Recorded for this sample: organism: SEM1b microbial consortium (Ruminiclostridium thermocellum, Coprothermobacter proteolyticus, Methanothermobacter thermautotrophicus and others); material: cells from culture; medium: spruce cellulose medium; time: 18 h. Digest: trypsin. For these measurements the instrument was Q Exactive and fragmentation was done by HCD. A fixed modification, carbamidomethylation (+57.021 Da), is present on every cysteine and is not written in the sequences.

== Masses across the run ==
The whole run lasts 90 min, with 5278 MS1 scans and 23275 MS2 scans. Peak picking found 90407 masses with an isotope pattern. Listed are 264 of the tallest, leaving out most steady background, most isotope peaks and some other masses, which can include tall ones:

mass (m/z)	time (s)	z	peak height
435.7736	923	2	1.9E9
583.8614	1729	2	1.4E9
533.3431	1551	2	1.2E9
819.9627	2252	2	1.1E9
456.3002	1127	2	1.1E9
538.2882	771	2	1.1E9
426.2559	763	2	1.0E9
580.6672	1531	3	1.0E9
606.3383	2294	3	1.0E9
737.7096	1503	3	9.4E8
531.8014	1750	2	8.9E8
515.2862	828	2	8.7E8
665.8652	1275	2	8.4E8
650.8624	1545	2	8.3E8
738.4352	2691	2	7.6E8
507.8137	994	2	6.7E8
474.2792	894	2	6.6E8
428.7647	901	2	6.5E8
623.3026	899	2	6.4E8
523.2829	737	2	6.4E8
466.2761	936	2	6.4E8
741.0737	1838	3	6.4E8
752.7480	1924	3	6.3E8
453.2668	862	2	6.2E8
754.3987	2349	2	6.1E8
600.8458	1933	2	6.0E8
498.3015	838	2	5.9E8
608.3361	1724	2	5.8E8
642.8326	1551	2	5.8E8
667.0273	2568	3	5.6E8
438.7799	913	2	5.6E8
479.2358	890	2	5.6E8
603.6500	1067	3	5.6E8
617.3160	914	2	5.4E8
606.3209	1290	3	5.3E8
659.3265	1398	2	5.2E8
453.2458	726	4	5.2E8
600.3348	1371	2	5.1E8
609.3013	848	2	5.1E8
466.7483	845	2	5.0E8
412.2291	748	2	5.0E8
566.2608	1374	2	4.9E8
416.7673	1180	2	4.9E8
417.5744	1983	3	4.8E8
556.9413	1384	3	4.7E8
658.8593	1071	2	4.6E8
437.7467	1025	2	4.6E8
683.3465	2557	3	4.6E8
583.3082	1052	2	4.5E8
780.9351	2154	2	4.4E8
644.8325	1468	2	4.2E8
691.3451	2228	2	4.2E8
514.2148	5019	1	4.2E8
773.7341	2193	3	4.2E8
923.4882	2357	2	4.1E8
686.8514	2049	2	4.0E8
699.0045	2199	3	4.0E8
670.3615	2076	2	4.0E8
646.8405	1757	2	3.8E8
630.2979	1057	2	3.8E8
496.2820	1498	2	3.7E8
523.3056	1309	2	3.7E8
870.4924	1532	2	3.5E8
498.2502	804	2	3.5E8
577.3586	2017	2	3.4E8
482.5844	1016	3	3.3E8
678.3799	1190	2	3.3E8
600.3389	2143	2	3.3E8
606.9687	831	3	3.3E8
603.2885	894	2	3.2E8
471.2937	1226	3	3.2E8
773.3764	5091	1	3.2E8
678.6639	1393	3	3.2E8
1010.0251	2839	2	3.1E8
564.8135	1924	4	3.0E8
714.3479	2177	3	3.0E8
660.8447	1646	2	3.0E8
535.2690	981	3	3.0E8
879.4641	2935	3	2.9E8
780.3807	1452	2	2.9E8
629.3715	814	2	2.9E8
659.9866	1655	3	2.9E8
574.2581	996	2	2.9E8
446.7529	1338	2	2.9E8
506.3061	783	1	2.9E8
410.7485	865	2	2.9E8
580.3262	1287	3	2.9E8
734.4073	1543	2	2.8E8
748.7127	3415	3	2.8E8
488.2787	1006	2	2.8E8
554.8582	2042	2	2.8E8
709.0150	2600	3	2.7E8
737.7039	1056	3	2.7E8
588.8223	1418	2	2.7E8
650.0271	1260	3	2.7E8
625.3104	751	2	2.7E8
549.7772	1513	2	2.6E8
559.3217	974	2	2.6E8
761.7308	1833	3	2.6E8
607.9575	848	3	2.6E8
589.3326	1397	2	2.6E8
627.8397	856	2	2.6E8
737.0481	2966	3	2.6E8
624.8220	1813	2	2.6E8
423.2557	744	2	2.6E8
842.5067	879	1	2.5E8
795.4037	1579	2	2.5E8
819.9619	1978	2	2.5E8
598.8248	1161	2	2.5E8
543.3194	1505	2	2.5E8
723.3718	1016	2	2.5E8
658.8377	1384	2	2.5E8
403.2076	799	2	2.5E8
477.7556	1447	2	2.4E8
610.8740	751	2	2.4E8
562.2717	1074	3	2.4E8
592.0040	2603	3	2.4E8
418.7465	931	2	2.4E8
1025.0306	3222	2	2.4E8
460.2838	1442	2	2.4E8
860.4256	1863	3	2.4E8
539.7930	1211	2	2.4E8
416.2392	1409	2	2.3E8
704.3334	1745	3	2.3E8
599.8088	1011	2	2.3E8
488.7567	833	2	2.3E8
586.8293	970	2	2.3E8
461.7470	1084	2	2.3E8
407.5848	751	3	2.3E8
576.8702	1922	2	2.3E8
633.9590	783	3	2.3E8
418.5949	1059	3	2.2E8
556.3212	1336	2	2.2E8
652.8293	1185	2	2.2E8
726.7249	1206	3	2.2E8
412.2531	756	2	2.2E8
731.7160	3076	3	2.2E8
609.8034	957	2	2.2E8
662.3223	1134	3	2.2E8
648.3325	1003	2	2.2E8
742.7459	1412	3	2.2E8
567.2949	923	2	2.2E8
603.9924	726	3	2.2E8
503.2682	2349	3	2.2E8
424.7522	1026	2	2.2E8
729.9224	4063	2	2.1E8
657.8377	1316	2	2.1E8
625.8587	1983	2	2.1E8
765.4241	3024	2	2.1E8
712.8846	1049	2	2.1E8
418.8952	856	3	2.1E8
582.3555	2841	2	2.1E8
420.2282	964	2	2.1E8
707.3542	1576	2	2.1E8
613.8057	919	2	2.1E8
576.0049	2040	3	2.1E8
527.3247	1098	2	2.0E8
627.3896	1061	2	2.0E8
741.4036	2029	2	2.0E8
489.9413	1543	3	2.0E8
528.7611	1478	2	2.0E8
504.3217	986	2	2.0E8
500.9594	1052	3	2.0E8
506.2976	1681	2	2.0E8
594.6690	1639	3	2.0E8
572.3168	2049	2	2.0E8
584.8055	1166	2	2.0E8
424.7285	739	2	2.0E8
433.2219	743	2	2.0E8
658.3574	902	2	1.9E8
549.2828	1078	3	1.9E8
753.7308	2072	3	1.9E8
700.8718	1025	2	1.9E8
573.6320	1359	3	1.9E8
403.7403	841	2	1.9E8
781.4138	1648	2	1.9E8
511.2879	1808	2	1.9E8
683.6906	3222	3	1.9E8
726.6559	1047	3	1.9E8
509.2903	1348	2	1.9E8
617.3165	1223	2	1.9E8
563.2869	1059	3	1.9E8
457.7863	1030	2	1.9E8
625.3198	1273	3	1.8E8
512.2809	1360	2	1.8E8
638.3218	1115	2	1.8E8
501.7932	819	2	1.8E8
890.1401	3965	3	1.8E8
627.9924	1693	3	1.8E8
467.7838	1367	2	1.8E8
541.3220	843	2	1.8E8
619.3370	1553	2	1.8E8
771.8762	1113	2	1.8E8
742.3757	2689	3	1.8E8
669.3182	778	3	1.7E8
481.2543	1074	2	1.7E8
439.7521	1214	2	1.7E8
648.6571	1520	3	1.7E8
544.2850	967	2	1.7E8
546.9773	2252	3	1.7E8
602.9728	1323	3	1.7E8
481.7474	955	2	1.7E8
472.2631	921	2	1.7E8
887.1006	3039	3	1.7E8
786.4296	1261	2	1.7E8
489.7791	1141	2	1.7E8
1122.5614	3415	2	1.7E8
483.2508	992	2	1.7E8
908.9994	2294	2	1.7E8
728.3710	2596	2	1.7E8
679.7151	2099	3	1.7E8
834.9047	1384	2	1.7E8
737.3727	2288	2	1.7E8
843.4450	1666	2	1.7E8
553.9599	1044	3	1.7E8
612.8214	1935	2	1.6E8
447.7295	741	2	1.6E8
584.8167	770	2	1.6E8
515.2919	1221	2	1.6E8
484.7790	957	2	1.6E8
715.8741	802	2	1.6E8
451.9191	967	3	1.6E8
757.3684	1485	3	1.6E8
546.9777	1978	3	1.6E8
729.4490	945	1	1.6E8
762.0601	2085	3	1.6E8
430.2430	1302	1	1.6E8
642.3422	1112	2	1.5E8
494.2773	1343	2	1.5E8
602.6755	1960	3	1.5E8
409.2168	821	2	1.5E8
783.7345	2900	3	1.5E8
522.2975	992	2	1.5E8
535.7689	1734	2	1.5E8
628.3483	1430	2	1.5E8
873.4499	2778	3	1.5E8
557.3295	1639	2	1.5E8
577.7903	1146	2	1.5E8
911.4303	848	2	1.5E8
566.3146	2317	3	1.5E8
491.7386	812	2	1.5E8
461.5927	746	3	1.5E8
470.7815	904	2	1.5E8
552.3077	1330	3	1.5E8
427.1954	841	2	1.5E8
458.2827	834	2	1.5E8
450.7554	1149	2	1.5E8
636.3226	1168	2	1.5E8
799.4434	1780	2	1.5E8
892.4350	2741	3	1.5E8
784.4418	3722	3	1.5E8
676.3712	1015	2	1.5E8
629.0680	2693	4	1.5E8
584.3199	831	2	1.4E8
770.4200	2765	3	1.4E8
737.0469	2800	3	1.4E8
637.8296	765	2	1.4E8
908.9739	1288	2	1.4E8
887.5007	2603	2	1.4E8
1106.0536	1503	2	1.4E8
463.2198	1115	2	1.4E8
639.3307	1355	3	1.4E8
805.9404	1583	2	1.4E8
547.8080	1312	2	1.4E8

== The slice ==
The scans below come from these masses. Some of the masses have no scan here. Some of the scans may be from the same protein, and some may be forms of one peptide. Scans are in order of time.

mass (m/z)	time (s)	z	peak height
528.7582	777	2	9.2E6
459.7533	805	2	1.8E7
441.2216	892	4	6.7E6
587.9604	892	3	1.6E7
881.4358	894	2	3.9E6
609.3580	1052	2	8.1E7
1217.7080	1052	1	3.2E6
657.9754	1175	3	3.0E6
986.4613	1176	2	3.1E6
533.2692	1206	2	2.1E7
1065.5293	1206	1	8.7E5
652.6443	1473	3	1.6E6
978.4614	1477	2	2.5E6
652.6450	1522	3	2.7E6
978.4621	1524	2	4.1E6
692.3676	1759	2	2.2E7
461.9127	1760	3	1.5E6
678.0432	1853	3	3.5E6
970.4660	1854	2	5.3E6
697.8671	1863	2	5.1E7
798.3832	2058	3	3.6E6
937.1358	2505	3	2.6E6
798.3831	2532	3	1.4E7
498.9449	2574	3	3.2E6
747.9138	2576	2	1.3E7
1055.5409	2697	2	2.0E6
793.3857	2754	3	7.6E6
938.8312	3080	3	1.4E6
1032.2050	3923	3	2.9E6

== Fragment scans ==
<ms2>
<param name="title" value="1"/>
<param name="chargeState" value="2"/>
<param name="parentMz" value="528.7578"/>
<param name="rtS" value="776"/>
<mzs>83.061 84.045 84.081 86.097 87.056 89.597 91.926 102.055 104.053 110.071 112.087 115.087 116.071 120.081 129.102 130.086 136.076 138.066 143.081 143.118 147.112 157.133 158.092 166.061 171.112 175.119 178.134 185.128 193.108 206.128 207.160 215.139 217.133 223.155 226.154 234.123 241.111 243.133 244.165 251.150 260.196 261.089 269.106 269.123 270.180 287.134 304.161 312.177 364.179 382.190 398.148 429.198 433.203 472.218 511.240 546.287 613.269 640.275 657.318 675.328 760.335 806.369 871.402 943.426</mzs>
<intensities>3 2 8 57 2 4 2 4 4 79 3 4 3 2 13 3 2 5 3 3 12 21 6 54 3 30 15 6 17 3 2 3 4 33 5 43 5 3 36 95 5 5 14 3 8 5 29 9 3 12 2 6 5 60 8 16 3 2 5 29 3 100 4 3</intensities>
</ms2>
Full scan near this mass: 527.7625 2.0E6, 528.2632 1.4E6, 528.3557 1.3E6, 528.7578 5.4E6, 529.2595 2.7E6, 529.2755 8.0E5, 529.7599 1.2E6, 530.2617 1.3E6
Sequence: LHMELEER (0.90)
Interpreted peaks:
y1	175.119
y2	304.161
y3	433.203
y4	546.287
y5	675.328
y6	806.369
y7	943.426
y7++	472.218
b2	251.150
b3	382.190
y1-NH3	158.092
y2-NH3	287.134
y5-H2O	657.318
b3-H2O	364.179
a2	223.155
EL-CO internal	215.139
HM-CO internal	241.111
EL internal	243.133
ME internal	261.089
HM internal	269.106
HME internal	398.148
Imm-E-H2O	84.045
Imm-L/I	86.097
Imm-E	102.055
Imm-M	104.053
Imm-H	110.071
Imm-R-NH3	112.087

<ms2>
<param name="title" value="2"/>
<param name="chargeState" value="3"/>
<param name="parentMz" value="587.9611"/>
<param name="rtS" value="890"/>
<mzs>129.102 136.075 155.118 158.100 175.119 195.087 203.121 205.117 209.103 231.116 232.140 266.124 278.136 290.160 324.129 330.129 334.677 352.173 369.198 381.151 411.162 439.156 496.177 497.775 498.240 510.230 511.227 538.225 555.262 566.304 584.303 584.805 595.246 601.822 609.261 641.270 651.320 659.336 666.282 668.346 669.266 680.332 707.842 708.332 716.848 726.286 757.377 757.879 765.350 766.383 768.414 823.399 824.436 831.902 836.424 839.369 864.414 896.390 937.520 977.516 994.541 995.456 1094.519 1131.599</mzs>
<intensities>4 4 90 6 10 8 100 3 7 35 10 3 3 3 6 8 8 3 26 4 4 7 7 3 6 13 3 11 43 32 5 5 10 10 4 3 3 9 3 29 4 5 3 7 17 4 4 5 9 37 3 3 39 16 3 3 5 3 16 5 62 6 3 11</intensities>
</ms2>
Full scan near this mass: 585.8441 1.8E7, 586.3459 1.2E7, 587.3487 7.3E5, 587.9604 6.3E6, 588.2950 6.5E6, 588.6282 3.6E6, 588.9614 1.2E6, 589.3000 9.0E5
Sequence: VMVDDAHGLGVIGEHGR (0.99)
Interpreted peaks:
y1	175.119
y2	232.140
y3	369.198
y4	498.240
y5	555.262
y5++	278.136
y6	668.346
y6++	334.677
y8	824.436
y9	937.520
y10	994.541
y10++	497.775
y11	1131.599
y11++	566.304
y12++	601.822
y13++	659.336
y14++	716.848
y15++	766.383
y16++	831.902
b2	231.116
b10	995.456
b11	1094.519
y3-NH3	352.173
y6-NH3	651.320
y10-NH3	977.516
y14-H2O++	707.842
y14-NH3++	708.332
y15-H2O++	757.377
a2	203.121
HG internal	195.087
AH internal	209.103
AHG internal	266.124
DAH internal	324.129
VDD internal	330.129
DAHG internal	381.151
DDAH internal	439.156
y15-H2O++ 13C	757.879

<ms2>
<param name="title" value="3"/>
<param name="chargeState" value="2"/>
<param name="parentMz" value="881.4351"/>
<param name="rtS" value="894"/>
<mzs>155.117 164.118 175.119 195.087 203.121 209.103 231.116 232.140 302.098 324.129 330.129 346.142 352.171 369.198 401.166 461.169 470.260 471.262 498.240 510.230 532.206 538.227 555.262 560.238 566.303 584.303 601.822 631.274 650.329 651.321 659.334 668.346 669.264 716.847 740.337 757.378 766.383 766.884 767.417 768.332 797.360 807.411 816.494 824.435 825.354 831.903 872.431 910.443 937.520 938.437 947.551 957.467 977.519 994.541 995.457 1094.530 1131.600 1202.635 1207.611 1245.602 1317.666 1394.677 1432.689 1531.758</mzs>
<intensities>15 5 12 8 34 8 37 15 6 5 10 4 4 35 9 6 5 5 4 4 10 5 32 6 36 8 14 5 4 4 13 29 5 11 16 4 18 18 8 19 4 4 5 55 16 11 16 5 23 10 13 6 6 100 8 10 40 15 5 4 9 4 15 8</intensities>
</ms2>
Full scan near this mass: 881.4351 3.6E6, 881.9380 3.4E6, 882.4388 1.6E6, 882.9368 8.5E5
Same neutral mass as scan 2, at another charge and at about the same time. The peaks in common include scan 2's y10, y11, y11++, y12++, y13++, y14++, y15++ and y16++.
Sequence: VMVDDAHGLGVIGEHGR (0.99)
Interpreted peaks:
y1	175.119
y2	232.140
y3	369.198
y4	498.240
y5	555.262
y6	668.346
y7	767.417
y8	824.435
y9	937.520
y10	994.541
y11	1131.600
y11++	566.303
y12	1202.635
y12++	601.822
y13	1317.666
y13++	659.334
y14	1432.689
y14++	716.847
y15	1531.758
y15++	766.383
y16++	831.903
b2	231.116
b5	560.238
b6	631.274
b7	768.332
b8	825.354
b9	938.437
b10	995.457
b11	1094.530
b12	1207.611
y3-NH3	352.171
y6-NH3	651.321
y8-NH3	807.411
y10-NH3	977.519
y15-H2O++	757.378
a2	203.121
a7	740.337
a8	797.360
a9	910.443
prec-H2O++	872.431
HG internal	195.087
AH internal	209.103
DDA internal	302.098
DAH internal	324.129
VDD internal	330.129
MVD internal	346.142
VDDA internal	401.166
MVDD internal	461.169
y15++ 13C	766.884

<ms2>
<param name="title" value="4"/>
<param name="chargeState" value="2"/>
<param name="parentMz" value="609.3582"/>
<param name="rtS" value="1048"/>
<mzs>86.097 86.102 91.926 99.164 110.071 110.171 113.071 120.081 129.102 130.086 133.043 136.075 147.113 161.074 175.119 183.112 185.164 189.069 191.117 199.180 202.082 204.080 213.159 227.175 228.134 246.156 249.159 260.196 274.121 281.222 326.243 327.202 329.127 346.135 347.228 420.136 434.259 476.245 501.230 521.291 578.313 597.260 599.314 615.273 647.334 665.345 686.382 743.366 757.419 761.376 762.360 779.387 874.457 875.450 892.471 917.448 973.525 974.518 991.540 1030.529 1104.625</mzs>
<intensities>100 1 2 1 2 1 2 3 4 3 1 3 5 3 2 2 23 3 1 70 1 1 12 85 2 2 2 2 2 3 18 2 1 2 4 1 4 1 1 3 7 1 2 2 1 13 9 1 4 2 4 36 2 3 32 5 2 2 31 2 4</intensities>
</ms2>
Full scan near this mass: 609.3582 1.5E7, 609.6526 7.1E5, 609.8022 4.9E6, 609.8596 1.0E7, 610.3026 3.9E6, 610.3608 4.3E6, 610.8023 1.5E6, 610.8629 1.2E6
Sequence: ILVINSGSSSLK (0.99)
Interpreted peaks:
y1	147.113
y2	260.196
y3	347.228
y4	434.259
y5	521.291
y6	578.313
y7	665.345
y8	779.387
y9	892.471
y10	991.540
y11	1104.625
b2	227.175
b3	326.243
y1-H2O	129.102
y1-NH3	130.086
y7-H2O	647.334
y8-H2O	761.376
y8-NH3	762.360
y9-H2O	874.457
y9-NH3	875.450
y10-H2O	973.525
y10-NH3	974.518
a2	199.180
LV-CO internal	185.164
NS internal	202.082
LV internal	213.159
IN internal	228.134
VIN internal	327.202
NSGS internal	346.135
Imm-L/I	86.097

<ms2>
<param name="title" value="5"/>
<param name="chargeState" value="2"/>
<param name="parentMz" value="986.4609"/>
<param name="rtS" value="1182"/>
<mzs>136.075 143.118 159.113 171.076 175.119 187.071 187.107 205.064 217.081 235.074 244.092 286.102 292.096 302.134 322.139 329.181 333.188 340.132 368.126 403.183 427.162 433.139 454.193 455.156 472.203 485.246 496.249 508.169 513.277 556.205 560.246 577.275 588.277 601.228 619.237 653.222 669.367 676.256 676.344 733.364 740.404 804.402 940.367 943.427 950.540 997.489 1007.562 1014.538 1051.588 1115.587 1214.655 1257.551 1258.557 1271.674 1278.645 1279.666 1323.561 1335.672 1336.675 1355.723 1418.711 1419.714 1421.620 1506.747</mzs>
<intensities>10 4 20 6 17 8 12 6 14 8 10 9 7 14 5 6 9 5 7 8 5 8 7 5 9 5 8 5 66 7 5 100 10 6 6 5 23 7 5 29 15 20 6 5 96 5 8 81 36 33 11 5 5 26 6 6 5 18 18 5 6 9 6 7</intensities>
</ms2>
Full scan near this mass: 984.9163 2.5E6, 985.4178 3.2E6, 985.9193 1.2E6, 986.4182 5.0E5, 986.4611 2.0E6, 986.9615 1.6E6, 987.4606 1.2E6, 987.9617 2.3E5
Sequence: SVDTSM[Oxidation]GYTPLAGVPM[Oxidation]GTR (0.99)
Interpreted peaks:
y1	175.119
y3	333.188
y5	577.275
y6	676.344
y7	733.364
y8	804.402
y10	1014.538
y11	1115.587
y12	1278.645
y13	1335.672
b2	187.107
b3	302.134
b4	403.183
y5-CH4SO	513.277
y5-NH3	560.246
y7-CH4SO	669.367
y8-CH4SO	740.404
y10-CH4SO	950.540
y11-CH4SO	1051.588
y12-CH4SO	1214.655
y13-CH4SO	1271.674
y14-CH4SO	1418.711
b5-H2O	472.203
b6-H2O	619.237
b7-H2O	676.256
b9-H2O	940.367
a2	159.113
M[Oxidation]G internal	205.064
DT internal	217.081
SM[Oxidation] internal	235.074
SM[Oxidation]G internal	292.096
GYT internal	322.139
M[Oxidation]GY internal	368.126
SM[Oxidation]GY internal	455.156
Imm-Y	136.075
y13 13C	1336.675
y14-CH4SO 13C	1419.714

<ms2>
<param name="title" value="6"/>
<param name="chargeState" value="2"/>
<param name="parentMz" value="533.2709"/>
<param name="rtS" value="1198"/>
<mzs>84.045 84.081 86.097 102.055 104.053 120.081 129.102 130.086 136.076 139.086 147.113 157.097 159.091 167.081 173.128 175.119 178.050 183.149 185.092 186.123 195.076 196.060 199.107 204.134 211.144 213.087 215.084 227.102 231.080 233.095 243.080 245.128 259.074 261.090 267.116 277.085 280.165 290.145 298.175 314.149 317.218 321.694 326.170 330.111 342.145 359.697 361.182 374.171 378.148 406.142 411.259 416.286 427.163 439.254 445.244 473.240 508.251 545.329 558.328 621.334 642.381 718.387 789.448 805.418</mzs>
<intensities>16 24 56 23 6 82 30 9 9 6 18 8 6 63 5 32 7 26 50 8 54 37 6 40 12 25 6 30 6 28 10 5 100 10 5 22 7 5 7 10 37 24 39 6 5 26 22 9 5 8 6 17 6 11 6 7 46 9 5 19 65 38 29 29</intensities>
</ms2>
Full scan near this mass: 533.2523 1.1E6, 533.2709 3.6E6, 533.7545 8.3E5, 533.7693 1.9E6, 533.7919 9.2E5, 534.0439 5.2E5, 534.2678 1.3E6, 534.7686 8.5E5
Sequence: EMYPEVLGK (0.90)
Interpreted peaks:
y1	147.113
y2	204.134
y3	317.218
y4	416.286
y5	545.329
y6	642.381
y6++	321.694
b2	261.090
y1-H2O	129.102
y1-NH3	130.086
y2-H2O	186.123
b2-H2O	243.080
b3-H2O	406.142
a1	102.055
a2	233.095
PEV internal	326.170
PEVL internal	439.254
Imm-E-H2O	84.045
Imm-K-NH3	84.081
Imm-L/I	86.097
Imm-M	104.053
Imm-Y	136.076

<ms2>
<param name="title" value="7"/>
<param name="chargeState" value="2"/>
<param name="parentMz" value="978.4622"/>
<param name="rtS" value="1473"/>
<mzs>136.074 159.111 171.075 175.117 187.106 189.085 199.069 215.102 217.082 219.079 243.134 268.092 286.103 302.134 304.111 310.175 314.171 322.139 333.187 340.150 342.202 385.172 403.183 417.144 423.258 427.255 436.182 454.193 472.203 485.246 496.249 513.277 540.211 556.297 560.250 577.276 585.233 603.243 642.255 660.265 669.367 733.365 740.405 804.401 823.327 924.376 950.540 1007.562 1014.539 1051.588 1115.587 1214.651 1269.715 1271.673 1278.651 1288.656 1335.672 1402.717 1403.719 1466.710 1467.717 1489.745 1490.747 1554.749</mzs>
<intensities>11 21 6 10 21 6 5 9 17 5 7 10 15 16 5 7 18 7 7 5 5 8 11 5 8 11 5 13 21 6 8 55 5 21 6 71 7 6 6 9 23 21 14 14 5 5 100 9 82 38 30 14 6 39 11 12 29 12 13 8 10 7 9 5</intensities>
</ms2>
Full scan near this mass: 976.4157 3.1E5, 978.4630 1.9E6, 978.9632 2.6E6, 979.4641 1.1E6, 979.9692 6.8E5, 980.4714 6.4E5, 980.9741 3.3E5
Compared with scan 5, the neutral mass is about 16.00 Da lighter. Recurring here: that scan's y3, y5, y7, y8, y10, y11, y12 and y13.
Sequence: SVDTSMGYTPLAGVPM[Oxidation]GTR (0.99)
Interpreted peaks:
y1	175.117
y3	333.187
y5	577.276
y7	733.365
y8	804.401
y10	1014.539
y11	1115.587
y12	1278.651
y13	1335.672
y14	1466.710
b2	187.106
b3	302.134
b4	403.183
y5-CH4SO	513.277
y5-NH3	560.250
y7-CH4SO	669.367
y8-CH4SO	740.405
y10-CH4SO	950.540
y11-CH4SO	1051.588
y12-CH4SO	1214.651
y13-CH4SO	1271.673
y14-CH4SO	1402.717
y15-CH4SO	1489.745
b4-H2O	385.172
b5-H2O	472.203
b6-H2O	603.243
b7-H2O	660.265
b8-H2O	823.327
b9-H2O	924.376
a2	159.111
TS-H2O internal	171.075
TS internal	189.085
DT-H2O internal	199.069
VD internal	215.102
DT internal	217.082
SM internal	219.079
DTS-H2O internal	286.103
DTS internal	304.111
GYT internal	322.139
Imm-Y	136.074
y14-CH4SO 13C	1403.719
y14 13C	1467.717
y15-CH4SO 13C	1490.747

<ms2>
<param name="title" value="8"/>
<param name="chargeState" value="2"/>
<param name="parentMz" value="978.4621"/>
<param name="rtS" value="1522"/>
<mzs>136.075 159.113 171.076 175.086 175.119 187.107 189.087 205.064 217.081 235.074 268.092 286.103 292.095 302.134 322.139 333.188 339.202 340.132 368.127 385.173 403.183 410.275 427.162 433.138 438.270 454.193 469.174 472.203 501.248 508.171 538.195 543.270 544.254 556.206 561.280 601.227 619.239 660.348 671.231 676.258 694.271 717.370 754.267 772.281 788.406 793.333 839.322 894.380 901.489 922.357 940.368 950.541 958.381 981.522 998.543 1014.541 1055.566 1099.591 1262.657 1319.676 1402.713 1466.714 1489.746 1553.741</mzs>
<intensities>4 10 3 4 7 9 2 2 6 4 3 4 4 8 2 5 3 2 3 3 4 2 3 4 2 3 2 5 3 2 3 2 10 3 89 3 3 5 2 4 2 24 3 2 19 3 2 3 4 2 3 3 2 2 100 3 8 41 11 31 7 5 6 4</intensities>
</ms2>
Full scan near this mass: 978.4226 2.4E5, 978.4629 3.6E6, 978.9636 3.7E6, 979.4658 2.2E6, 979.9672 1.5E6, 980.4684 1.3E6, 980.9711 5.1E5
Same precursor as scan 7. A modification may sit on another residue here, which would move the fragments between the two sites. The peaks in common include that scan's b2, b3, b4, y1, y3 and y14.
Sequence: SVDTSM[Oxidation]GYTPLAGVPMGTR (0.99)
Interpreted peaks:
y1	175.119
y3	333.188
y5	561.280
y6	660.348
y7	717.370
y8	788.406
y9	901.489
y10	998.543
y11	1099.591
y12	1262.657
y13	1319.676
y14	1466.714
y15	1553.741
b2	187.107
b3	302.134
b4	403.183
b7	694.271
b9	958.381
y5-H2O	543.270
y5-NH3	544.254
y10-NH3	981.522
y14-CH4SO	1402.713
y15-CH4SO	1489.746
b4-H2O	385.173
b5-H2O	472.203
b6-H2O	619.239
b7-H2O	676.258
b8-CH4SO	793.333
b8-H2O	839.322
b9-CH4SO	894.380
b9-H2O	940.368
a2	159.113
TS-H2O internal	171.076
TS internal	189.087
M[Oxidation]G internal	205.064
DT internal	217.081
SM[Oxidation] internal	235.074
SM[Oxidation]G internal	292.095
GYT internal	322.139
PLAG internal	339.202
M[Oxidation]GY internal	368.127
PLAGV internal	438.270
M[Oxidation]GYT internal	469.174
Imm-Y	136.075

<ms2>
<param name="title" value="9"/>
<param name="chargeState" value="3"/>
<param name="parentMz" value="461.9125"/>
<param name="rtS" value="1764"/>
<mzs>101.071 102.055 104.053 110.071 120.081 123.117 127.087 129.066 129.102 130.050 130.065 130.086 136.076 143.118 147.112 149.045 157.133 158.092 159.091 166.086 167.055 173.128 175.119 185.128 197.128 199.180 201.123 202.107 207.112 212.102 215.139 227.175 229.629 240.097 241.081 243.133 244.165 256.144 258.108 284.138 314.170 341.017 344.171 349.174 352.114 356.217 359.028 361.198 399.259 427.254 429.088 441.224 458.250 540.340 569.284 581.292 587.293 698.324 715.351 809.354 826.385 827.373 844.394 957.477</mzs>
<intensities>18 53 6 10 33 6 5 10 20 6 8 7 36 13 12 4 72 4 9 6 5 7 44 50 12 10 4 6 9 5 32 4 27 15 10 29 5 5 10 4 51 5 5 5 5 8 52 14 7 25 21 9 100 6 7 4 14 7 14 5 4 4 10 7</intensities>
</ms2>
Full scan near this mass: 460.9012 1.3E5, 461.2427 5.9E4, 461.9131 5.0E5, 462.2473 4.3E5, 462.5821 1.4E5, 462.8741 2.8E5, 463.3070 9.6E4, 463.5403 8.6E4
Sequence: ALEIIEQEPWR (0.99)
Interpreted peaks:
y1	175.119
y2	361.198
y3	458.250
y3++	229.629
y4	587.293
y5	715.351
y6	844.394
y7	957.477
b2	185.128
b3	314.170
b4	427.254
b5	540.340
y1-NH3	158.092
y2-NH3	344.171
y3-NH3	441.224
y4-H2O	569.284
y5-NH3	698.324
y5-H2O++	349.174
y6-H2O	826.385
y6-NH3	827.373
a2	157.133
a4	399.259
II-CO internal	199.180
LE-CO internal	215.139
II internal	227.175
EQ-H2O internal	240.097
LE internal	243.133
PW-CO internal	256.144
EQ internal	258.108
PW internal	284.138
LEI internal	356.217
Imm-Q	101.071
Imm-E	102.055
Imm-W	159.091

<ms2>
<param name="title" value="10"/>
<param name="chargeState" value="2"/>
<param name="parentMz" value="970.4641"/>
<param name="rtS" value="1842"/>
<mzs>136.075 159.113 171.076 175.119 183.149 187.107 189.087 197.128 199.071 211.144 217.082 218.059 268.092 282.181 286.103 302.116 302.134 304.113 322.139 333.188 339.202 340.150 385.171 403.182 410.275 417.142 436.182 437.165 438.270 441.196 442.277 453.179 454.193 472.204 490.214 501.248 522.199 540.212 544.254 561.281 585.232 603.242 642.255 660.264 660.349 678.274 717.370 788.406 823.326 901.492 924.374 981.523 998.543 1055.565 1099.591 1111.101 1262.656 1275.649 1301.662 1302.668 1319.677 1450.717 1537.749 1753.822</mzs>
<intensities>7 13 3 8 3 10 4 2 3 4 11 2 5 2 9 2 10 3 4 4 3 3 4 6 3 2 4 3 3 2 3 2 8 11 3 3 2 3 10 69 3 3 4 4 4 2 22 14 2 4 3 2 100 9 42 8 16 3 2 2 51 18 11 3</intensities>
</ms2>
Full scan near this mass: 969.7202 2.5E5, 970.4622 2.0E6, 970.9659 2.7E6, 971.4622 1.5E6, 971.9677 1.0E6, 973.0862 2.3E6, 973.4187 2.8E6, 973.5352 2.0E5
Against scan 8, this peptide measures about 16.00 Da lighter. The peaks in common include that scan's y6, y7, y8, y9, y10, y11, y12 and y13. Shifted by that mass: scan 8's b7 to 678.274, y14 to 1450.717, y15 to 1537.749.
Sequence: SVDTSMGYTPLAGVPMGTR (0.99)
Interpreted peaks:
y1	175.119
y3	333.188
y5	561.281
y6	660.349
y7	717.370
y8	788.406
y9	901.492
y10	998.543
y11	1099.591
y12	1262.656
y13	1319.677
y14	1450.717
y15	1537.749
y17	1753.822
b2	187.107
b3	302.134
b4	403.182
b5	490.214
b7	678.274
y5-NH3	544.254
y10-NH3	981.523
y13-H2O	1301.662
b4-H2O	385.171
b5-H2O	472.204
b6-H2O	603.242
b7-H2O	660.264
b8-H2O	823.326
b9-H2O	924.374
a2	159.113
TS-H2O internal	171.076
PL-CO internal	183.149
TS internal	189.087
VP internal	197.128
DT-H2O internal	199.071
PL internal	211.144
DT internal	217.082
PLA internal	282.181
DTS-H2O internal	286.103
DTS internal	304.113
GYT internal	322.139
PLAG internal	339.202
PLAGV internal	438.270
MGYT internal	453.179
Imm-Y	136.075
y13-H2O 13C	1302.668

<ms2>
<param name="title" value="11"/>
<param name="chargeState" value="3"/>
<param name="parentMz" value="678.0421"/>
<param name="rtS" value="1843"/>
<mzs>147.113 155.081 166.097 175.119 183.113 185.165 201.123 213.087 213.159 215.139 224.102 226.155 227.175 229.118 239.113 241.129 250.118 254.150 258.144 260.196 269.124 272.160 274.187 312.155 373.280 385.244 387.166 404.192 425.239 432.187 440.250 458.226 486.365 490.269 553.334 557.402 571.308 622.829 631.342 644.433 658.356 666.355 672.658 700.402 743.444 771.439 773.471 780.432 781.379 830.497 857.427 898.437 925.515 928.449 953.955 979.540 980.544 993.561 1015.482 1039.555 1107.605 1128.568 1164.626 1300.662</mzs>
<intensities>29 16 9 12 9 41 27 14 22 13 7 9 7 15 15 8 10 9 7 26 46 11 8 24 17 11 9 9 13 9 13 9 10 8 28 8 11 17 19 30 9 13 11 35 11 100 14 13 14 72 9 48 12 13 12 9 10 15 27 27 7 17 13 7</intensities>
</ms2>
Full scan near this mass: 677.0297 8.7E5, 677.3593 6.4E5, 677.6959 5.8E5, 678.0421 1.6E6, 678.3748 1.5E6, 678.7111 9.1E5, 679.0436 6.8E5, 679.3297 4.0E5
Sequence: KPDVIFAPGNYGESALLIK (0.99)
Interpreted peaks:
y1	147.113
y2	260.196
y3	373.280
y4	486.365
y5	557.402
y6	644.433
y7	773.471
y8	830.497
y9	993.561
y10	1107.605
y11	1164.626
y12++	631.342
b2	226.155
b4	440.250
b5	553.334
b6	700.402
b7	771.439
b9	925.515
b10	1039.555
y12-NH3++	622.829
a7	743.444
PG internal	155.081
VI-CO internal	185.165
PD internal	213.087
VI internal	213.159
LL internal	227.175
SAL-H2O internal	254.150
PGN internal	269.124
SAL internal	272.160
PDV internal	312.155
SALL internal	385.244
PDVI internal	425.239
PGNY internal	432.187

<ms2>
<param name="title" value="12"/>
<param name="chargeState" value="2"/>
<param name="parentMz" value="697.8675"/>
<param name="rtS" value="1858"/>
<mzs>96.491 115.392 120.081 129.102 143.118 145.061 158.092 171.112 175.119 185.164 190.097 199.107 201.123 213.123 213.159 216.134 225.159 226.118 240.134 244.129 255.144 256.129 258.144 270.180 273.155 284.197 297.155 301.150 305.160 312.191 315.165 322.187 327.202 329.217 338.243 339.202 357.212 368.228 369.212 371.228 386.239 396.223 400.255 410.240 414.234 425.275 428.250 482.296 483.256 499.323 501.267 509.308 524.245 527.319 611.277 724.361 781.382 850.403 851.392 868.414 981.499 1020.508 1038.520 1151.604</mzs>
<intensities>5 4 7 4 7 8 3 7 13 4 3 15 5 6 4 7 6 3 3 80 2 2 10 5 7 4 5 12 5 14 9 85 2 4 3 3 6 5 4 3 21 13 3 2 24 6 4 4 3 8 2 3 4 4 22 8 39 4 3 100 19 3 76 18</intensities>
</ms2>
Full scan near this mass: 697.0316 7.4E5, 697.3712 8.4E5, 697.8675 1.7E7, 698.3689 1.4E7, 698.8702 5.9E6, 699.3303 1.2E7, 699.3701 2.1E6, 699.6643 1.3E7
Sequence: SGVLGISGISSDFR (0.70) or SGVLGLSGISSDFR (0.30)
I/L variants: identical fragment masses.
Interpreted peaks for the first candidate:
y1	175.119
y2	322.187
y4	524.245
y5	611.277
y6	724.361
y7	781.382
y8	868.414
y9	981.499
y10	1038.520
y11	1151.604
b2	145.061
b3	244.129
b4	357.212
b5	414.234
b6	527.319
y1-NH3	158.092
y2-NH3	305.160
y8-H2O	850.403
y8-NH3	851.392
y10-H2O	1020.508
b3-H2O	226.118
b4-H2O	339.202
b5-H2O	396.223
b6-H2O	509.308
a3	216.134
a4	329.217
a5	386.239
a6	499.323
LG-CO internal	143.118
LG internal	171.112
VL-CO internal	185.164
IS internal	201.123
VL internal	213.159
GIS-H2O internal	240.134
GIS internal	258.144
GVL internal	270.180
LGI internal	284.197
GISG internal	315.165
GVLG internal	327.202
LGIS internal	371.228
Imm-F	120.081

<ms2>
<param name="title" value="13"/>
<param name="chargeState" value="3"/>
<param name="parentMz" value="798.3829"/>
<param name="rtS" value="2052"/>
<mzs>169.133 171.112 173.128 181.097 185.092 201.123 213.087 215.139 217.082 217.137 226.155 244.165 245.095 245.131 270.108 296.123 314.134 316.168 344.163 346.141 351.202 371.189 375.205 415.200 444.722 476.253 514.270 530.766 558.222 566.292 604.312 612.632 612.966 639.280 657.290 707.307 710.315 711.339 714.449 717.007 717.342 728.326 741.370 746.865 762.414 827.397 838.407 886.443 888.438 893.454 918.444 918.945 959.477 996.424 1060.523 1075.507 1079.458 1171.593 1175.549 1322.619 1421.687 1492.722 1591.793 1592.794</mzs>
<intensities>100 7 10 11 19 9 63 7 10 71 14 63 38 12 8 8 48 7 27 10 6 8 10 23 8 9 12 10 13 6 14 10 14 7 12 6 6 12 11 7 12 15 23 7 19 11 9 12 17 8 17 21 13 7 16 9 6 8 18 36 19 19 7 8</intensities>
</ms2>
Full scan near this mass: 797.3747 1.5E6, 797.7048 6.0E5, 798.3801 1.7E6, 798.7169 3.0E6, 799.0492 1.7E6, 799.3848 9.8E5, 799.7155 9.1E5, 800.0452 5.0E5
Sequence: LMPN[Deamidated]TPM[Oxidation]VAVFDTAFHQTMPK (0.80) or LMPNTPM[Oxidation]VAVFDTAFHQTMPK picked at isotope +1 (0.10)
The 1 Da shift has two readings: isotope or deamidation.
Interpreted peaks for the first candidate:
y2	244.165
y3	375.205
y4	476.253
y5	604.312
y6	741.370
y6++	371.189
y7	888.438
y7++	444.722
y8	959.477
y9	1060.523
y9++	530.766
y10	1175.549
y11	1322.619
y12	1421.687
y13	1492.722
y13++	746.865
y14	1591.793
y16++	918.444
y19+++	717.007
b2	245.131
y2-H2O	226.155
y16-CH4SO++	886.443
a2	217.137
PN[Deamidated]T-H2O internal	296.123
PN[Deamidated]T internal	314.134
PM[Oxidation]V internal	344.163
TPM[Oxidation] internal	346.141
PM[Oxidation]VA internal	415.200
PM[Oxidation]VAV internal	514.270
PN[Deamidated]TPM[Oxidation] internal	558.222
PN[Deamidated]TPM[Oxidation]V internal	657.290
y19+++ 13C	717.342
y16++ 13C	918.945
y14 13C	1592.794

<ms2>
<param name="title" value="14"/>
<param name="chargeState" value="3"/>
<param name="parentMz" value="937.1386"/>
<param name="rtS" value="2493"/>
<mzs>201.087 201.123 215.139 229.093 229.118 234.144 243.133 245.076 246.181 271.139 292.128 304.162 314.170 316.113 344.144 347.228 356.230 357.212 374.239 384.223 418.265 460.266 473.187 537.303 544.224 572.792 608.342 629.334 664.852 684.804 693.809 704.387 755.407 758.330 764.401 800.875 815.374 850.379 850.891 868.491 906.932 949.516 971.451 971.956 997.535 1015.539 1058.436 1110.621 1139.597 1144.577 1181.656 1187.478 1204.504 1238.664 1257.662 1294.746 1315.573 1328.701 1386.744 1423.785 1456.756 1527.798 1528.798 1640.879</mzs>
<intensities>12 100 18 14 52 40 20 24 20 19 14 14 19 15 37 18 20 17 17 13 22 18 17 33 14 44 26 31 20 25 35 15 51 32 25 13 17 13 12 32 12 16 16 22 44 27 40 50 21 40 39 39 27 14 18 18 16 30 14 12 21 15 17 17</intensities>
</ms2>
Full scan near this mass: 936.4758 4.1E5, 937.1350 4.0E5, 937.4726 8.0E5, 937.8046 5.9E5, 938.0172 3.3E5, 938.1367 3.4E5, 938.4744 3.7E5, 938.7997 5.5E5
Sequence: DLDEAAEKGD[Methyl]EKAELALEIFAYQVK (0.45) or DLDEAAEKGDE[Methyl]KAELALEIFAYQVK (0.20) or DLDEAAE[Methyl]KGDEKAELALEIFAYQVK (0.10) or DLDEAAEKGDEK[Methyl]AELALEIFAYQVK (0.05)
Positional isomers that this scan does not fully resolve.
Interpreted peaks for the first candidate:
y2	246.181
y3	374.239
y4	537.303
y5	608.342
y6	755.407
y7	868.491
y8	997.535
y9	1110.621
y10	1181.656
y11	1294.746
y12	1423.785
b2	229.118
b3	344.144
b4	473.187
b5	544.224
y3-H2O	356.230
y3-NH3	357.212
a2	201.123
EA internal	201.087
EL-CO internal	215.139
EL internal	243.133
DE internal	245.076
YQ internal	292.128
AEL internal	314.170
DEA internal	316.113

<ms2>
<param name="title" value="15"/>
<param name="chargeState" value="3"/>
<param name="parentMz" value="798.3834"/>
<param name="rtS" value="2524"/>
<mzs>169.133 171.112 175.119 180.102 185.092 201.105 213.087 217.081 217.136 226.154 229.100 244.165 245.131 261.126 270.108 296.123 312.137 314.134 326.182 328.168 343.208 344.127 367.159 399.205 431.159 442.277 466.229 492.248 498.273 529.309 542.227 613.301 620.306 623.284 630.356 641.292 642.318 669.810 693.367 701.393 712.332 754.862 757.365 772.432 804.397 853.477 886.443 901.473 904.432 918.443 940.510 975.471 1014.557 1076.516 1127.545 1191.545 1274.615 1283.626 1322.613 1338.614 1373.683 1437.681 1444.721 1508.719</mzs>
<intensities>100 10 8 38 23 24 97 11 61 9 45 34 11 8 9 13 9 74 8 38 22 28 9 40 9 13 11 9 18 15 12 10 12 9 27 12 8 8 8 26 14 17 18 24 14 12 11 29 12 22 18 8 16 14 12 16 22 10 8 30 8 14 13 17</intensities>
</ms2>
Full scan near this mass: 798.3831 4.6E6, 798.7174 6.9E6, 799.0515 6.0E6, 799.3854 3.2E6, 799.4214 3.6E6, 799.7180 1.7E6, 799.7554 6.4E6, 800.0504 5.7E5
Sequence: LMPN[Deamidated]TPMVAVFDTAFHQTM[Oxidation]PK (0.80) or LMPNTPMVAVFDTAFHQTM[Oxidation]PK picked at isotope +1 (0.10)
The 1 Da shift has two readings: isotope or deamidation.
Interpreted peaks for the first candidate:
y2	244.165
y4	492.248
y5	620.306
y6	757.365
y7	904.432
y8	975.471
y9	1076.516
y10	1191.545
y11	1338.614
y11++	669.810
y12	1437.681
y13	1508.719
y13++	754.862
y14++	804.397
y16++	918.443
b2	245.131
y2-H2O	226.154
y6-CH4SO	693.367
y10-CH4SO	1127.545
y11-CH4SO	1274.615
y12-CH4SO	1373.683
y13-CH4SO	1444.721
y16-CH4SO++	886.443
a2	217.136
PN[Deamidated]T-H2O internal	296.123
PN[Deamidated]T internal	314.134
PMV internal	328.168
MPN[Deamidated] internal	344.127
PMVA internal	399.205
PMVAV internal	498.273
PN[Deamidated]TPM internal	542.227
PN[Deamidated]TPMV internal	641.292

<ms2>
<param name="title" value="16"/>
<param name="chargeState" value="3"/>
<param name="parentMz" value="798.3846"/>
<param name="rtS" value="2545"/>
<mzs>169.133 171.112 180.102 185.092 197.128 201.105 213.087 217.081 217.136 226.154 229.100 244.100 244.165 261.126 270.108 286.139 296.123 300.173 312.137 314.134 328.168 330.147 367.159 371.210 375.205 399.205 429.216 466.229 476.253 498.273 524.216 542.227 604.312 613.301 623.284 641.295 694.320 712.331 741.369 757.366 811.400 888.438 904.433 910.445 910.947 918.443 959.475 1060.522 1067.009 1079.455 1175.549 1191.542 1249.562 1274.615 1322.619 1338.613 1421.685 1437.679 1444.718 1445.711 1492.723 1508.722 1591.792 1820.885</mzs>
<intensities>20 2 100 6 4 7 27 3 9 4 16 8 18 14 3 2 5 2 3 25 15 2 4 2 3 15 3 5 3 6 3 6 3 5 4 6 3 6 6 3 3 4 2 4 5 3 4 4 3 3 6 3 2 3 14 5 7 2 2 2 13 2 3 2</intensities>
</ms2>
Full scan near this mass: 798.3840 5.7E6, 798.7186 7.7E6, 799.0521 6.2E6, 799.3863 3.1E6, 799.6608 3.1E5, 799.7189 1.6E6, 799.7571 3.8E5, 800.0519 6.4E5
Sequence: LM[Oxidation]PN[Deamidated]TPMVAVFDTAFHQTMPK (0.85)
Interpreted peaks:
y2	244.165
y3	375.205
y4	476.253
y5	604.312
y6	741.369
y7	888.438
y8	959.475
y9	1060.522
y10	1175.549
y11	1322.619
y12	1421.685
y13	1492.723
y14	1591.792
y16++	910.445
y19++	1067.009
b2	261.126
y2-H2O	226.154
b2-CH4SO	197.128
PN[Deamidated]T-H2O internal	296.123
TPM-H2O internal	312.137
PN[Deamidated]T internal	314.134
PMV internal	328.168
TPM internal	330.147
PMVA internal	399.205
TPMV internal	429.216
PMVAV internal	498.273
PN[Deamidated]TPM internal	542.227
PN[Deamidated]TPMV internal	641.295
y16++ 13C	910.947

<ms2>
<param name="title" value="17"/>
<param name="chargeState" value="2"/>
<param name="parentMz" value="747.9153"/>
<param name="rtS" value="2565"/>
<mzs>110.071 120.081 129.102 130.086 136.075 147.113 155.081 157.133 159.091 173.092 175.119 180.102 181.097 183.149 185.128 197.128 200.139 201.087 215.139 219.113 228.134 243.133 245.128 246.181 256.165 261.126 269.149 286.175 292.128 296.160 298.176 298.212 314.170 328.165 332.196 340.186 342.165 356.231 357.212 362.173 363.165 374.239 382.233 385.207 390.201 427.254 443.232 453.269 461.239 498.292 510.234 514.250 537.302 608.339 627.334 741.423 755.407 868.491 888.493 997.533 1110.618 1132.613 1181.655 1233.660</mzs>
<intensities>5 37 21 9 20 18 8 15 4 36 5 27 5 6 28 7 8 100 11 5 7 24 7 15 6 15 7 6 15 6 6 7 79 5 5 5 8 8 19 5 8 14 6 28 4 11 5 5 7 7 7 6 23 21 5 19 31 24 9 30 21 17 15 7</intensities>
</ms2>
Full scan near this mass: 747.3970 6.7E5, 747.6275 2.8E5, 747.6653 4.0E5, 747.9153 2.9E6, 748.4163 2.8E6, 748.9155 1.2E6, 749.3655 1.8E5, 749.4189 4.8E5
Sequence: AELALEIFAYQVK (0.99)
Interpreted peaks:
y1	147.113
y2	246.181
y3	374.239
y4	537.302
y5	608.339
y6	755.407
y7	868.491
y8	997.533
y9	1110.618
y10	1181.655
b2	201.087
b3	314.170
b4	385.207
b5	498.292
b6	627.334
y1-H2O	129.102
y1-NH3	130.086
y3-H2O	356.231
y3-NH3	357.212
b3-H2O	296.160
a2	173.092
a3	286.175
LA-CO internal	157.133
LA internal	185.128
QV-CO internal	200.139
EL-CO internal	215.139
FA internal	219.113
QV internal	228.134
EL internal	243.133
YQ internal	292.128
LAL internal	298.212
IFA internal	332.196
AYQ internal	363.165
EIF internal	390.201
ELAL internal	427.254
EIFA internal	461.239
FAYQ internal	510.234
Imm-F	120.081
Imm-Y	136.075

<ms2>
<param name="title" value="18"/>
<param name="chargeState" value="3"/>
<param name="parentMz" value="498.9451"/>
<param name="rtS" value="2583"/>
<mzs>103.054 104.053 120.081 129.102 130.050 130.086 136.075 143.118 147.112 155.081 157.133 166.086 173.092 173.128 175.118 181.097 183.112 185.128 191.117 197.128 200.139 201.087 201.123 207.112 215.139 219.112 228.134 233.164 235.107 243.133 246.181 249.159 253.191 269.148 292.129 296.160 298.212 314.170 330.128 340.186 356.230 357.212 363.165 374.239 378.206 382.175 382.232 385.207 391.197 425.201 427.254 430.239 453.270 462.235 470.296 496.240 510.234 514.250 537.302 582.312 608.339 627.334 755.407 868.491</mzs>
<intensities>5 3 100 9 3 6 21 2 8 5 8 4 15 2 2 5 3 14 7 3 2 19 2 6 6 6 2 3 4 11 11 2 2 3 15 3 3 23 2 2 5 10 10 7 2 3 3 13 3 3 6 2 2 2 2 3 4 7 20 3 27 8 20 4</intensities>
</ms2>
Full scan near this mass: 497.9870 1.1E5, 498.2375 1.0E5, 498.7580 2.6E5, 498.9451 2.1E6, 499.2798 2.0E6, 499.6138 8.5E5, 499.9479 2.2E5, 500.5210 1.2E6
Same neutral mass as scan 17, in a different charge state and at about the same time. Recurring here: scan 17's b6, y1, y2, y3, y4, y5, y6 and y7.
Sequence: AELALEIFAYQVK (0.98)
Interpreted peaks:
y1	147.112
y2	246.181
y3	374.239
y4	537.302
y5	608.339
y6	755.407
y6++	378.206
y7	868.491
b2	201.087
b3	314.170
b4	385.207
b6	627.334
y1-H2O	129.102
y1-NH3	130.086
y3-H2O	356.230
y3-NH3	357.212
b3-H2O	296.160
a2	173.092
LA-CO internal	157.133
LA internal	185.128
FA-CO internal	191.117
QV-CO internal	200.139
AY-CO internal	207.112
EL-CO internal	215.139
FA internal	219.112
QV internal	228.134
AY internal	235.107
EL internal	243.133
YQ internal	292.129
LAL internal	298.212
AYQ internal	363.165
FAY internal	382.175
YQV internal	391.197
ELAL internal	427.254
AYQV internal	462.235
FAYQ internal	510.234
Imm-F	120.081
Imm-Y	136.075

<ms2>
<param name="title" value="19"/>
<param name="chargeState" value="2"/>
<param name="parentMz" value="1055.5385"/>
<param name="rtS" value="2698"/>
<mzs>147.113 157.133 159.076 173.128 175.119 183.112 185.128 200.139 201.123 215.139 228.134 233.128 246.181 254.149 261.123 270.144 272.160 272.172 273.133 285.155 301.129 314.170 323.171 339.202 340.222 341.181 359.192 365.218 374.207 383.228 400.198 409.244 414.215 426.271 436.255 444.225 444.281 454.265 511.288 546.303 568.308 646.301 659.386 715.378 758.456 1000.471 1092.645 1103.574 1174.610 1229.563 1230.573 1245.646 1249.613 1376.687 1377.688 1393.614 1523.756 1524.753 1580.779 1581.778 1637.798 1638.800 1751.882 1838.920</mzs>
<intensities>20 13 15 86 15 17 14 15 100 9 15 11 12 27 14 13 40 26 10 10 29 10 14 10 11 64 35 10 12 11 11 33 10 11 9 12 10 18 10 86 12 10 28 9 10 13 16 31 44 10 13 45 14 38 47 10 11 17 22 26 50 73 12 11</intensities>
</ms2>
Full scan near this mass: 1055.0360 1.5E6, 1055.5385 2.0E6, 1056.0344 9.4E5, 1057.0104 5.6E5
Sequence: SLASLGGFMAASEEVIHYVK picked at isotope +1 (0.99)
Interpreted peaks:
y1	147.113
y2	246.181
y3	409.244
y4	546.303
y5	659.386
y6	758.456
y9	1103.574
y10	1174.610
y11	1245.646
y12	1376.687
y13	1523.756
y14	1580.779
y15	1637.798
b2	201.123
b3	272.160
b4	359.192
b2-H2O	183.112
b3-H2O	254.149
b4-H2O	341.181
b5-H2O	454.265
b6-H2O	511.288
b7-H2O	568.308
b8-H2O	715.378
a2	173.128
LA-CO internal	157.133
AS internal	159.076
LA internal	185.128
LGG internal	228.134
HY-CO internal	273.133
HY internal	301.129
HYV internal	400.198
IHY internal	414.215
y12 13C	1377.688
y13 13C	1524.753
y14 13C	1581.778
y15 13C	1638.800

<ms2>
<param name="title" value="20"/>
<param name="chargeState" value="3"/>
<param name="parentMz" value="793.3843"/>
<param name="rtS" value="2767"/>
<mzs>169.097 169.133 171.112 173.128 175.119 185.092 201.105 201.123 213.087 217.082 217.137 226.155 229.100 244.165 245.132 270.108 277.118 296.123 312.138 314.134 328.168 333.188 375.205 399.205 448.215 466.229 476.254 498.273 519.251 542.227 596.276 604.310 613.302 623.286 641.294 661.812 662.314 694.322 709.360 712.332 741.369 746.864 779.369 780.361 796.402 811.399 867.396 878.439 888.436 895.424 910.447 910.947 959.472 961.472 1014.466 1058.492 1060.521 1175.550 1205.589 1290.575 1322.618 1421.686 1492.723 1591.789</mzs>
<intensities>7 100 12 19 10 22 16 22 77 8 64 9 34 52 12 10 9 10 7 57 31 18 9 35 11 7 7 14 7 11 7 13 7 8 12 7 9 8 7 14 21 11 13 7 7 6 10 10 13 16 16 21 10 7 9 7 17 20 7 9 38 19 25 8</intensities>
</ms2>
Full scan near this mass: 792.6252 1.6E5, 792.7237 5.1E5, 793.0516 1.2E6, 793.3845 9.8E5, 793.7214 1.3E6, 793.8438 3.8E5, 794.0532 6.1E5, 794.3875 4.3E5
Sequence: LMPN[Deamidated]TPMVAVFDTAFHQTMPK picked at isotope +1 (0.85)
Interpreted peaks:
y2	244.165
y3	375.205
y4	476.254
y5	604.310
y6	741.369
y7	888.436
y8	959.472
y9	1060.521
y10	1175.550
y11	1322.618
y11++	661.812
y12	1421.686
y13	1492.723
y13++	746.864
y14	1591.789
y14++	796.402
y16++	910.447
b2	245.132
y2-H2O	226.155
b19-H2O++	1058.492
a2	217.137
PN[Deamidated]T-H2O internal	296.123
PN[Deamidated]T internal	314.134
PMV internal	328.168
PMVA internal	399.205
PMVAV internal	498.273
PN[Deamidated]TPM internal	542.227
PN[Deamidated]TPMV internal	641.294
y11++ 13C	662.314
y16++ 13C	910.947

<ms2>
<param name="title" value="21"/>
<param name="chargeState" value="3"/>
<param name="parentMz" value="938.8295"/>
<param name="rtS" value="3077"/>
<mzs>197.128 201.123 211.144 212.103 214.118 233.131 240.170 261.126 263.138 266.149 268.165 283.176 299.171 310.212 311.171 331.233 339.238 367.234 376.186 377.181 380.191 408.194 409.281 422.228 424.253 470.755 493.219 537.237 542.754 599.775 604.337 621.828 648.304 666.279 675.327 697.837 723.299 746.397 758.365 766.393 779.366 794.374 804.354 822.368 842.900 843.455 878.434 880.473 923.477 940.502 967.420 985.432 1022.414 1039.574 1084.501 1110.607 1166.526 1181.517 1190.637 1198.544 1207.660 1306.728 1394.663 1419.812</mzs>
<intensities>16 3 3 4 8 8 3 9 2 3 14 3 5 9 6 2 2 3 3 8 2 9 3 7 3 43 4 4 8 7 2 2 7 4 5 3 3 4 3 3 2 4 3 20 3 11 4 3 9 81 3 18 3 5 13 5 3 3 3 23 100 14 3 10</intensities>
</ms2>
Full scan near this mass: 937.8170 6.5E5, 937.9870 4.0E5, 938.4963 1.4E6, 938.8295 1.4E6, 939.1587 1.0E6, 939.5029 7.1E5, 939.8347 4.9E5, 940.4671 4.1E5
Sequence: M[Oxidation]LFEEGVYVNPVIVPAVPPGQCLLR picked at isotope +1 (0.99)
Interpreted peaks:
y6	746.397
y7	843.455
y7++	422.228
y8	940.502
y8++	470.755
y9	1039.574
y10	1110.607
y11	1207.660
y11++	604.337
y12	1306.728
y13	1419.812
b2	261.126
b3	408.194
b4	537.237
b5	666.279
b6	723.299
b7	822.368
b8	985.432
b9	1084.501
b10	1198.544
b12	1394.663
y8-NH3	923.477
y11-NH3	1190.637
b2-CH4SO	197.128
b7-H2O	804.354
b8-H2O	967.420
b10-NH3	1181.517
a2	233.131
a7	794.374
NP internal	212.103
VN internal	214.118
VY internal	263.138
VPA internal	268.165
PVI internal	310.212
VNP internal	311.171
VPAV internal	367.234
YVN internal	377.181
PPGQ internal	380.191
PVIV internal	409.281
NPVI internal	424.253

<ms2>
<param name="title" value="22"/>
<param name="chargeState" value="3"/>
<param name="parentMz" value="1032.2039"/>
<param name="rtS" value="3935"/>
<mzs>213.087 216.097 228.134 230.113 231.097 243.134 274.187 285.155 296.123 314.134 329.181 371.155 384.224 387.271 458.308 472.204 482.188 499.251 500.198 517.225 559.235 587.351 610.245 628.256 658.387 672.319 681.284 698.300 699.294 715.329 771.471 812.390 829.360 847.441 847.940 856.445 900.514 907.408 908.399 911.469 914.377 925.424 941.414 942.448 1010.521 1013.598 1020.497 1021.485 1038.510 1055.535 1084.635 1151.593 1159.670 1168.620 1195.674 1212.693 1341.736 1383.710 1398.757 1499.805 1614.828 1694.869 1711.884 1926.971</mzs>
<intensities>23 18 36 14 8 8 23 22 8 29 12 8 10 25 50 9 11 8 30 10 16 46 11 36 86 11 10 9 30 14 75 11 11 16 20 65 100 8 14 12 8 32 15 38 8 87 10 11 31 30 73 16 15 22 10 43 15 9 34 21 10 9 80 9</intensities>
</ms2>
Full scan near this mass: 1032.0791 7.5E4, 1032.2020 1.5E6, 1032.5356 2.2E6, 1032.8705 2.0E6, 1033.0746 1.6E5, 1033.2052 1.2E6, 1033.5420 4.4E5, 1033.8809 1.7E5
Sequence: NLGVDTENLIVSQPDTGEQALEIAEALVR (0.70)
Interpreted peaks:
y2	274.187
y3	387.271
y4	458.308
y5	587.351
y6	658.387
y7	771.471
y8	900.514
y9	1013.598
y10	1084.635
y11	1212.693
y12	1341.736
y13	1398.757
y14	1499.805
y15	1614.828
y16	1711.884
y16++	856.445
y18	1926.971
b2	228.134
b3	285.155
b4	384.224
b5	499.251
b11	1168.620
b13	1383.710
y11-NH3	1195.674
y16-NH3	1694.869
y16-H2O++	847.441
y16-NH3++	847.940
y17-H2O++	911.469
b11-NH3	1151.593
PD internal	213.087
SQ internal	216.097
TE internal	231.097
LE internal	243.134
PDT-H2O internal	296.123
PDT internal	314.134
PDTG internal	371.155
PDTGE internal	500.198
PDTGEQ internal	628.256

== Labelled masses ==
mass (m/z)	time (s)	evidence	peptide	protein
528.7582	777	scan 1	LHMELEER	Putative 8-amino-7-oxononanoate synthase/2-amino-3-ketobutyrate coenzyme A ligase (L7VM73)
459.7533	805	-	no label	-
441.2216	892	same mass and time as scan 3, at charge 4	VMVDDAHGLGVIGEHGR	Putative 8-amino-7-oxononanoate synthase/2-amino-3-ketobutyrate coenzyme A ligase (L7VM73)
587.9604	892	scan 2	VMVDDAHGLGVIGEHGR	Putative 8-amino-7-oxononanoate synthase/2-amino-3-ketobutyrate coenzyme A ligase (L7VM73)
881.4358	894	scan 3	VMVDDAHGLGVIGEHGR	Putative 8-amino-7-oxononanoate synthase/2-amino-3-ketobutyrate coenzyme A ligase (L7VM73)
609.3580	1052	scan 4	ILVINSGSSSLK	ackA
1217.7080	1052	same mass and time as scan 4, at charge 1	ILVINSGSSSLK	ackA
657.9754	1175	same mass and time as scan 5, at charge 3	SVDTSM[Oxidation]GYTPLAGVPM[Oxidation]GTR	ackA
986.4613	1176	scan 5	SVDTSM[Oxidation]GYTPLAGVPM[Oxidation]GTR	ackA
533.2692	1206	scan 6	EMYPEVLGK	Extracellular ligand-binding receptor (U4QJA4)
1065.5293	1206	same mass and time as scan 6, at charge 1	EMYPEVLGK	Extracellular ligand-binding receptor (U4QJA4)
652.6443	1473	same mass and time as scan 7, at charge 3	SVDTSMGYTPLAGVPM[Oxidation]GTR	ackA
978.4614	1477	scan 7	SVDTSMGYTPLAGVPM[Oxidation]GTR	ackA
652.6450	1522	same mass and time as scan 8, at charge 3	SVDTSM[Oxidation]GYTPLAGVPMGTR	ackA
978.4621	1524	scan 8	SVDTSM[Oxidation]GYTPLAGVPMGTR	ackA
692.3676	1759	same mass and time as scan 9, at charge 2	ALEIIEQEPWR	Putative 8-amino-7-oxononanoate synthase/2-amino-3-ketobutyrate coenzyme A ligase (L7VM73)
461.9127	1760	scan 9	ALEIIEQEPWR	Putative 8-amino-7-oxononanoate synthase/2-amino-3-ketobutyrate coenzyme A ligase (L7VM73)
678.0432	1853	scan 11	KPDVIFAPGNYGESALLIK	Extracellular ligand-binding receptor (U4QJA4)
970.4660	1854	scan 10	SVDTSMGYTPLAGVPMGTR	ackA
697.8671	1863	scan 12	SGVLGISGISSDFR (I or L uncertain)	ackA
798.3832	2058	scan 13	LMPN[Deamidated]TPM[Oxidation]VAVFDTAFHQTMPK (uncertain)	ackA
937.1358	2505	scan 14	DLDEAAEKGD[Methyl]EKAELALEIFAYQVK (only a guess)	ackA, if the peptide is right
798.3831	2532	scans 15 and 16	LM[Oxidation]PN[Deamidated]TPMVAVFDTAFHQTMPK	ackA
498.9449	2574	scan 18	AELALEIFAYQVK	ackA
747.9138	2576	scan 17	AELALEIFAYQVK	ackA
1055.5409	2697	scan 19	SLASLGGFMAASEEVIHYVK picked at isotope +1	Putative 8-amino-7-oxononanoate synthase/2-amino-3-ketobutyrate coenzyme A ligase (L7VM73)
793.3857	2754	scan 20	LMPN[Deamidated]TPMVAVFDTAFHQTMPK picked at isotope +1	ackA
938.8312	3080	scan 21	M[Oxidation]LFEEGVYVNPVIVPAVPPGQCLLR picked at isotope +1	Putative 8-amino-7-oxononanoate synthase/2-amino-3-ketobutyrate coenzyme A ligase (L7VM73)
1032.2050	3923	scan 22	NLGVDTENLIVSQPDTGEQALEIAEALVR (uncertain)	-

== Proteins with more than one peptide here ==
- Scans 1, 2, 3, 9, 19 and 21: 5 peptides of Putative 8-amino-7-oxononanoate synthase/2-amino-3-ketobutyrate coenzyme A ligase (Cst_c23550, L7VM73, Thermoclostridium stercorarium). These scans cover residues 87-94, 204-220, 242-261, 284-294 and 340-364 of its 401 residues.
- Scans 4, 5, 7, 8, 10, 12, 13, 15, 16, 17, 18 and 20: 5 peptides of Acetate kinase (ackA, L7VPA4, Thermoclostridium stercorarium). These scans cover residues 3-14, 136-156, 222-240, 271-284 and 297-309 of its 398 residues. Scan 14 may belong here too.
- Scans 6 and 11: 2 peptides of Extracellular ligand-binding receptor (TEPIRE1_1743, U4QJA4, Tepidanaerobacter acetatoxydans). These scans cover residues 79-87 and 242-260 of its 401 residues.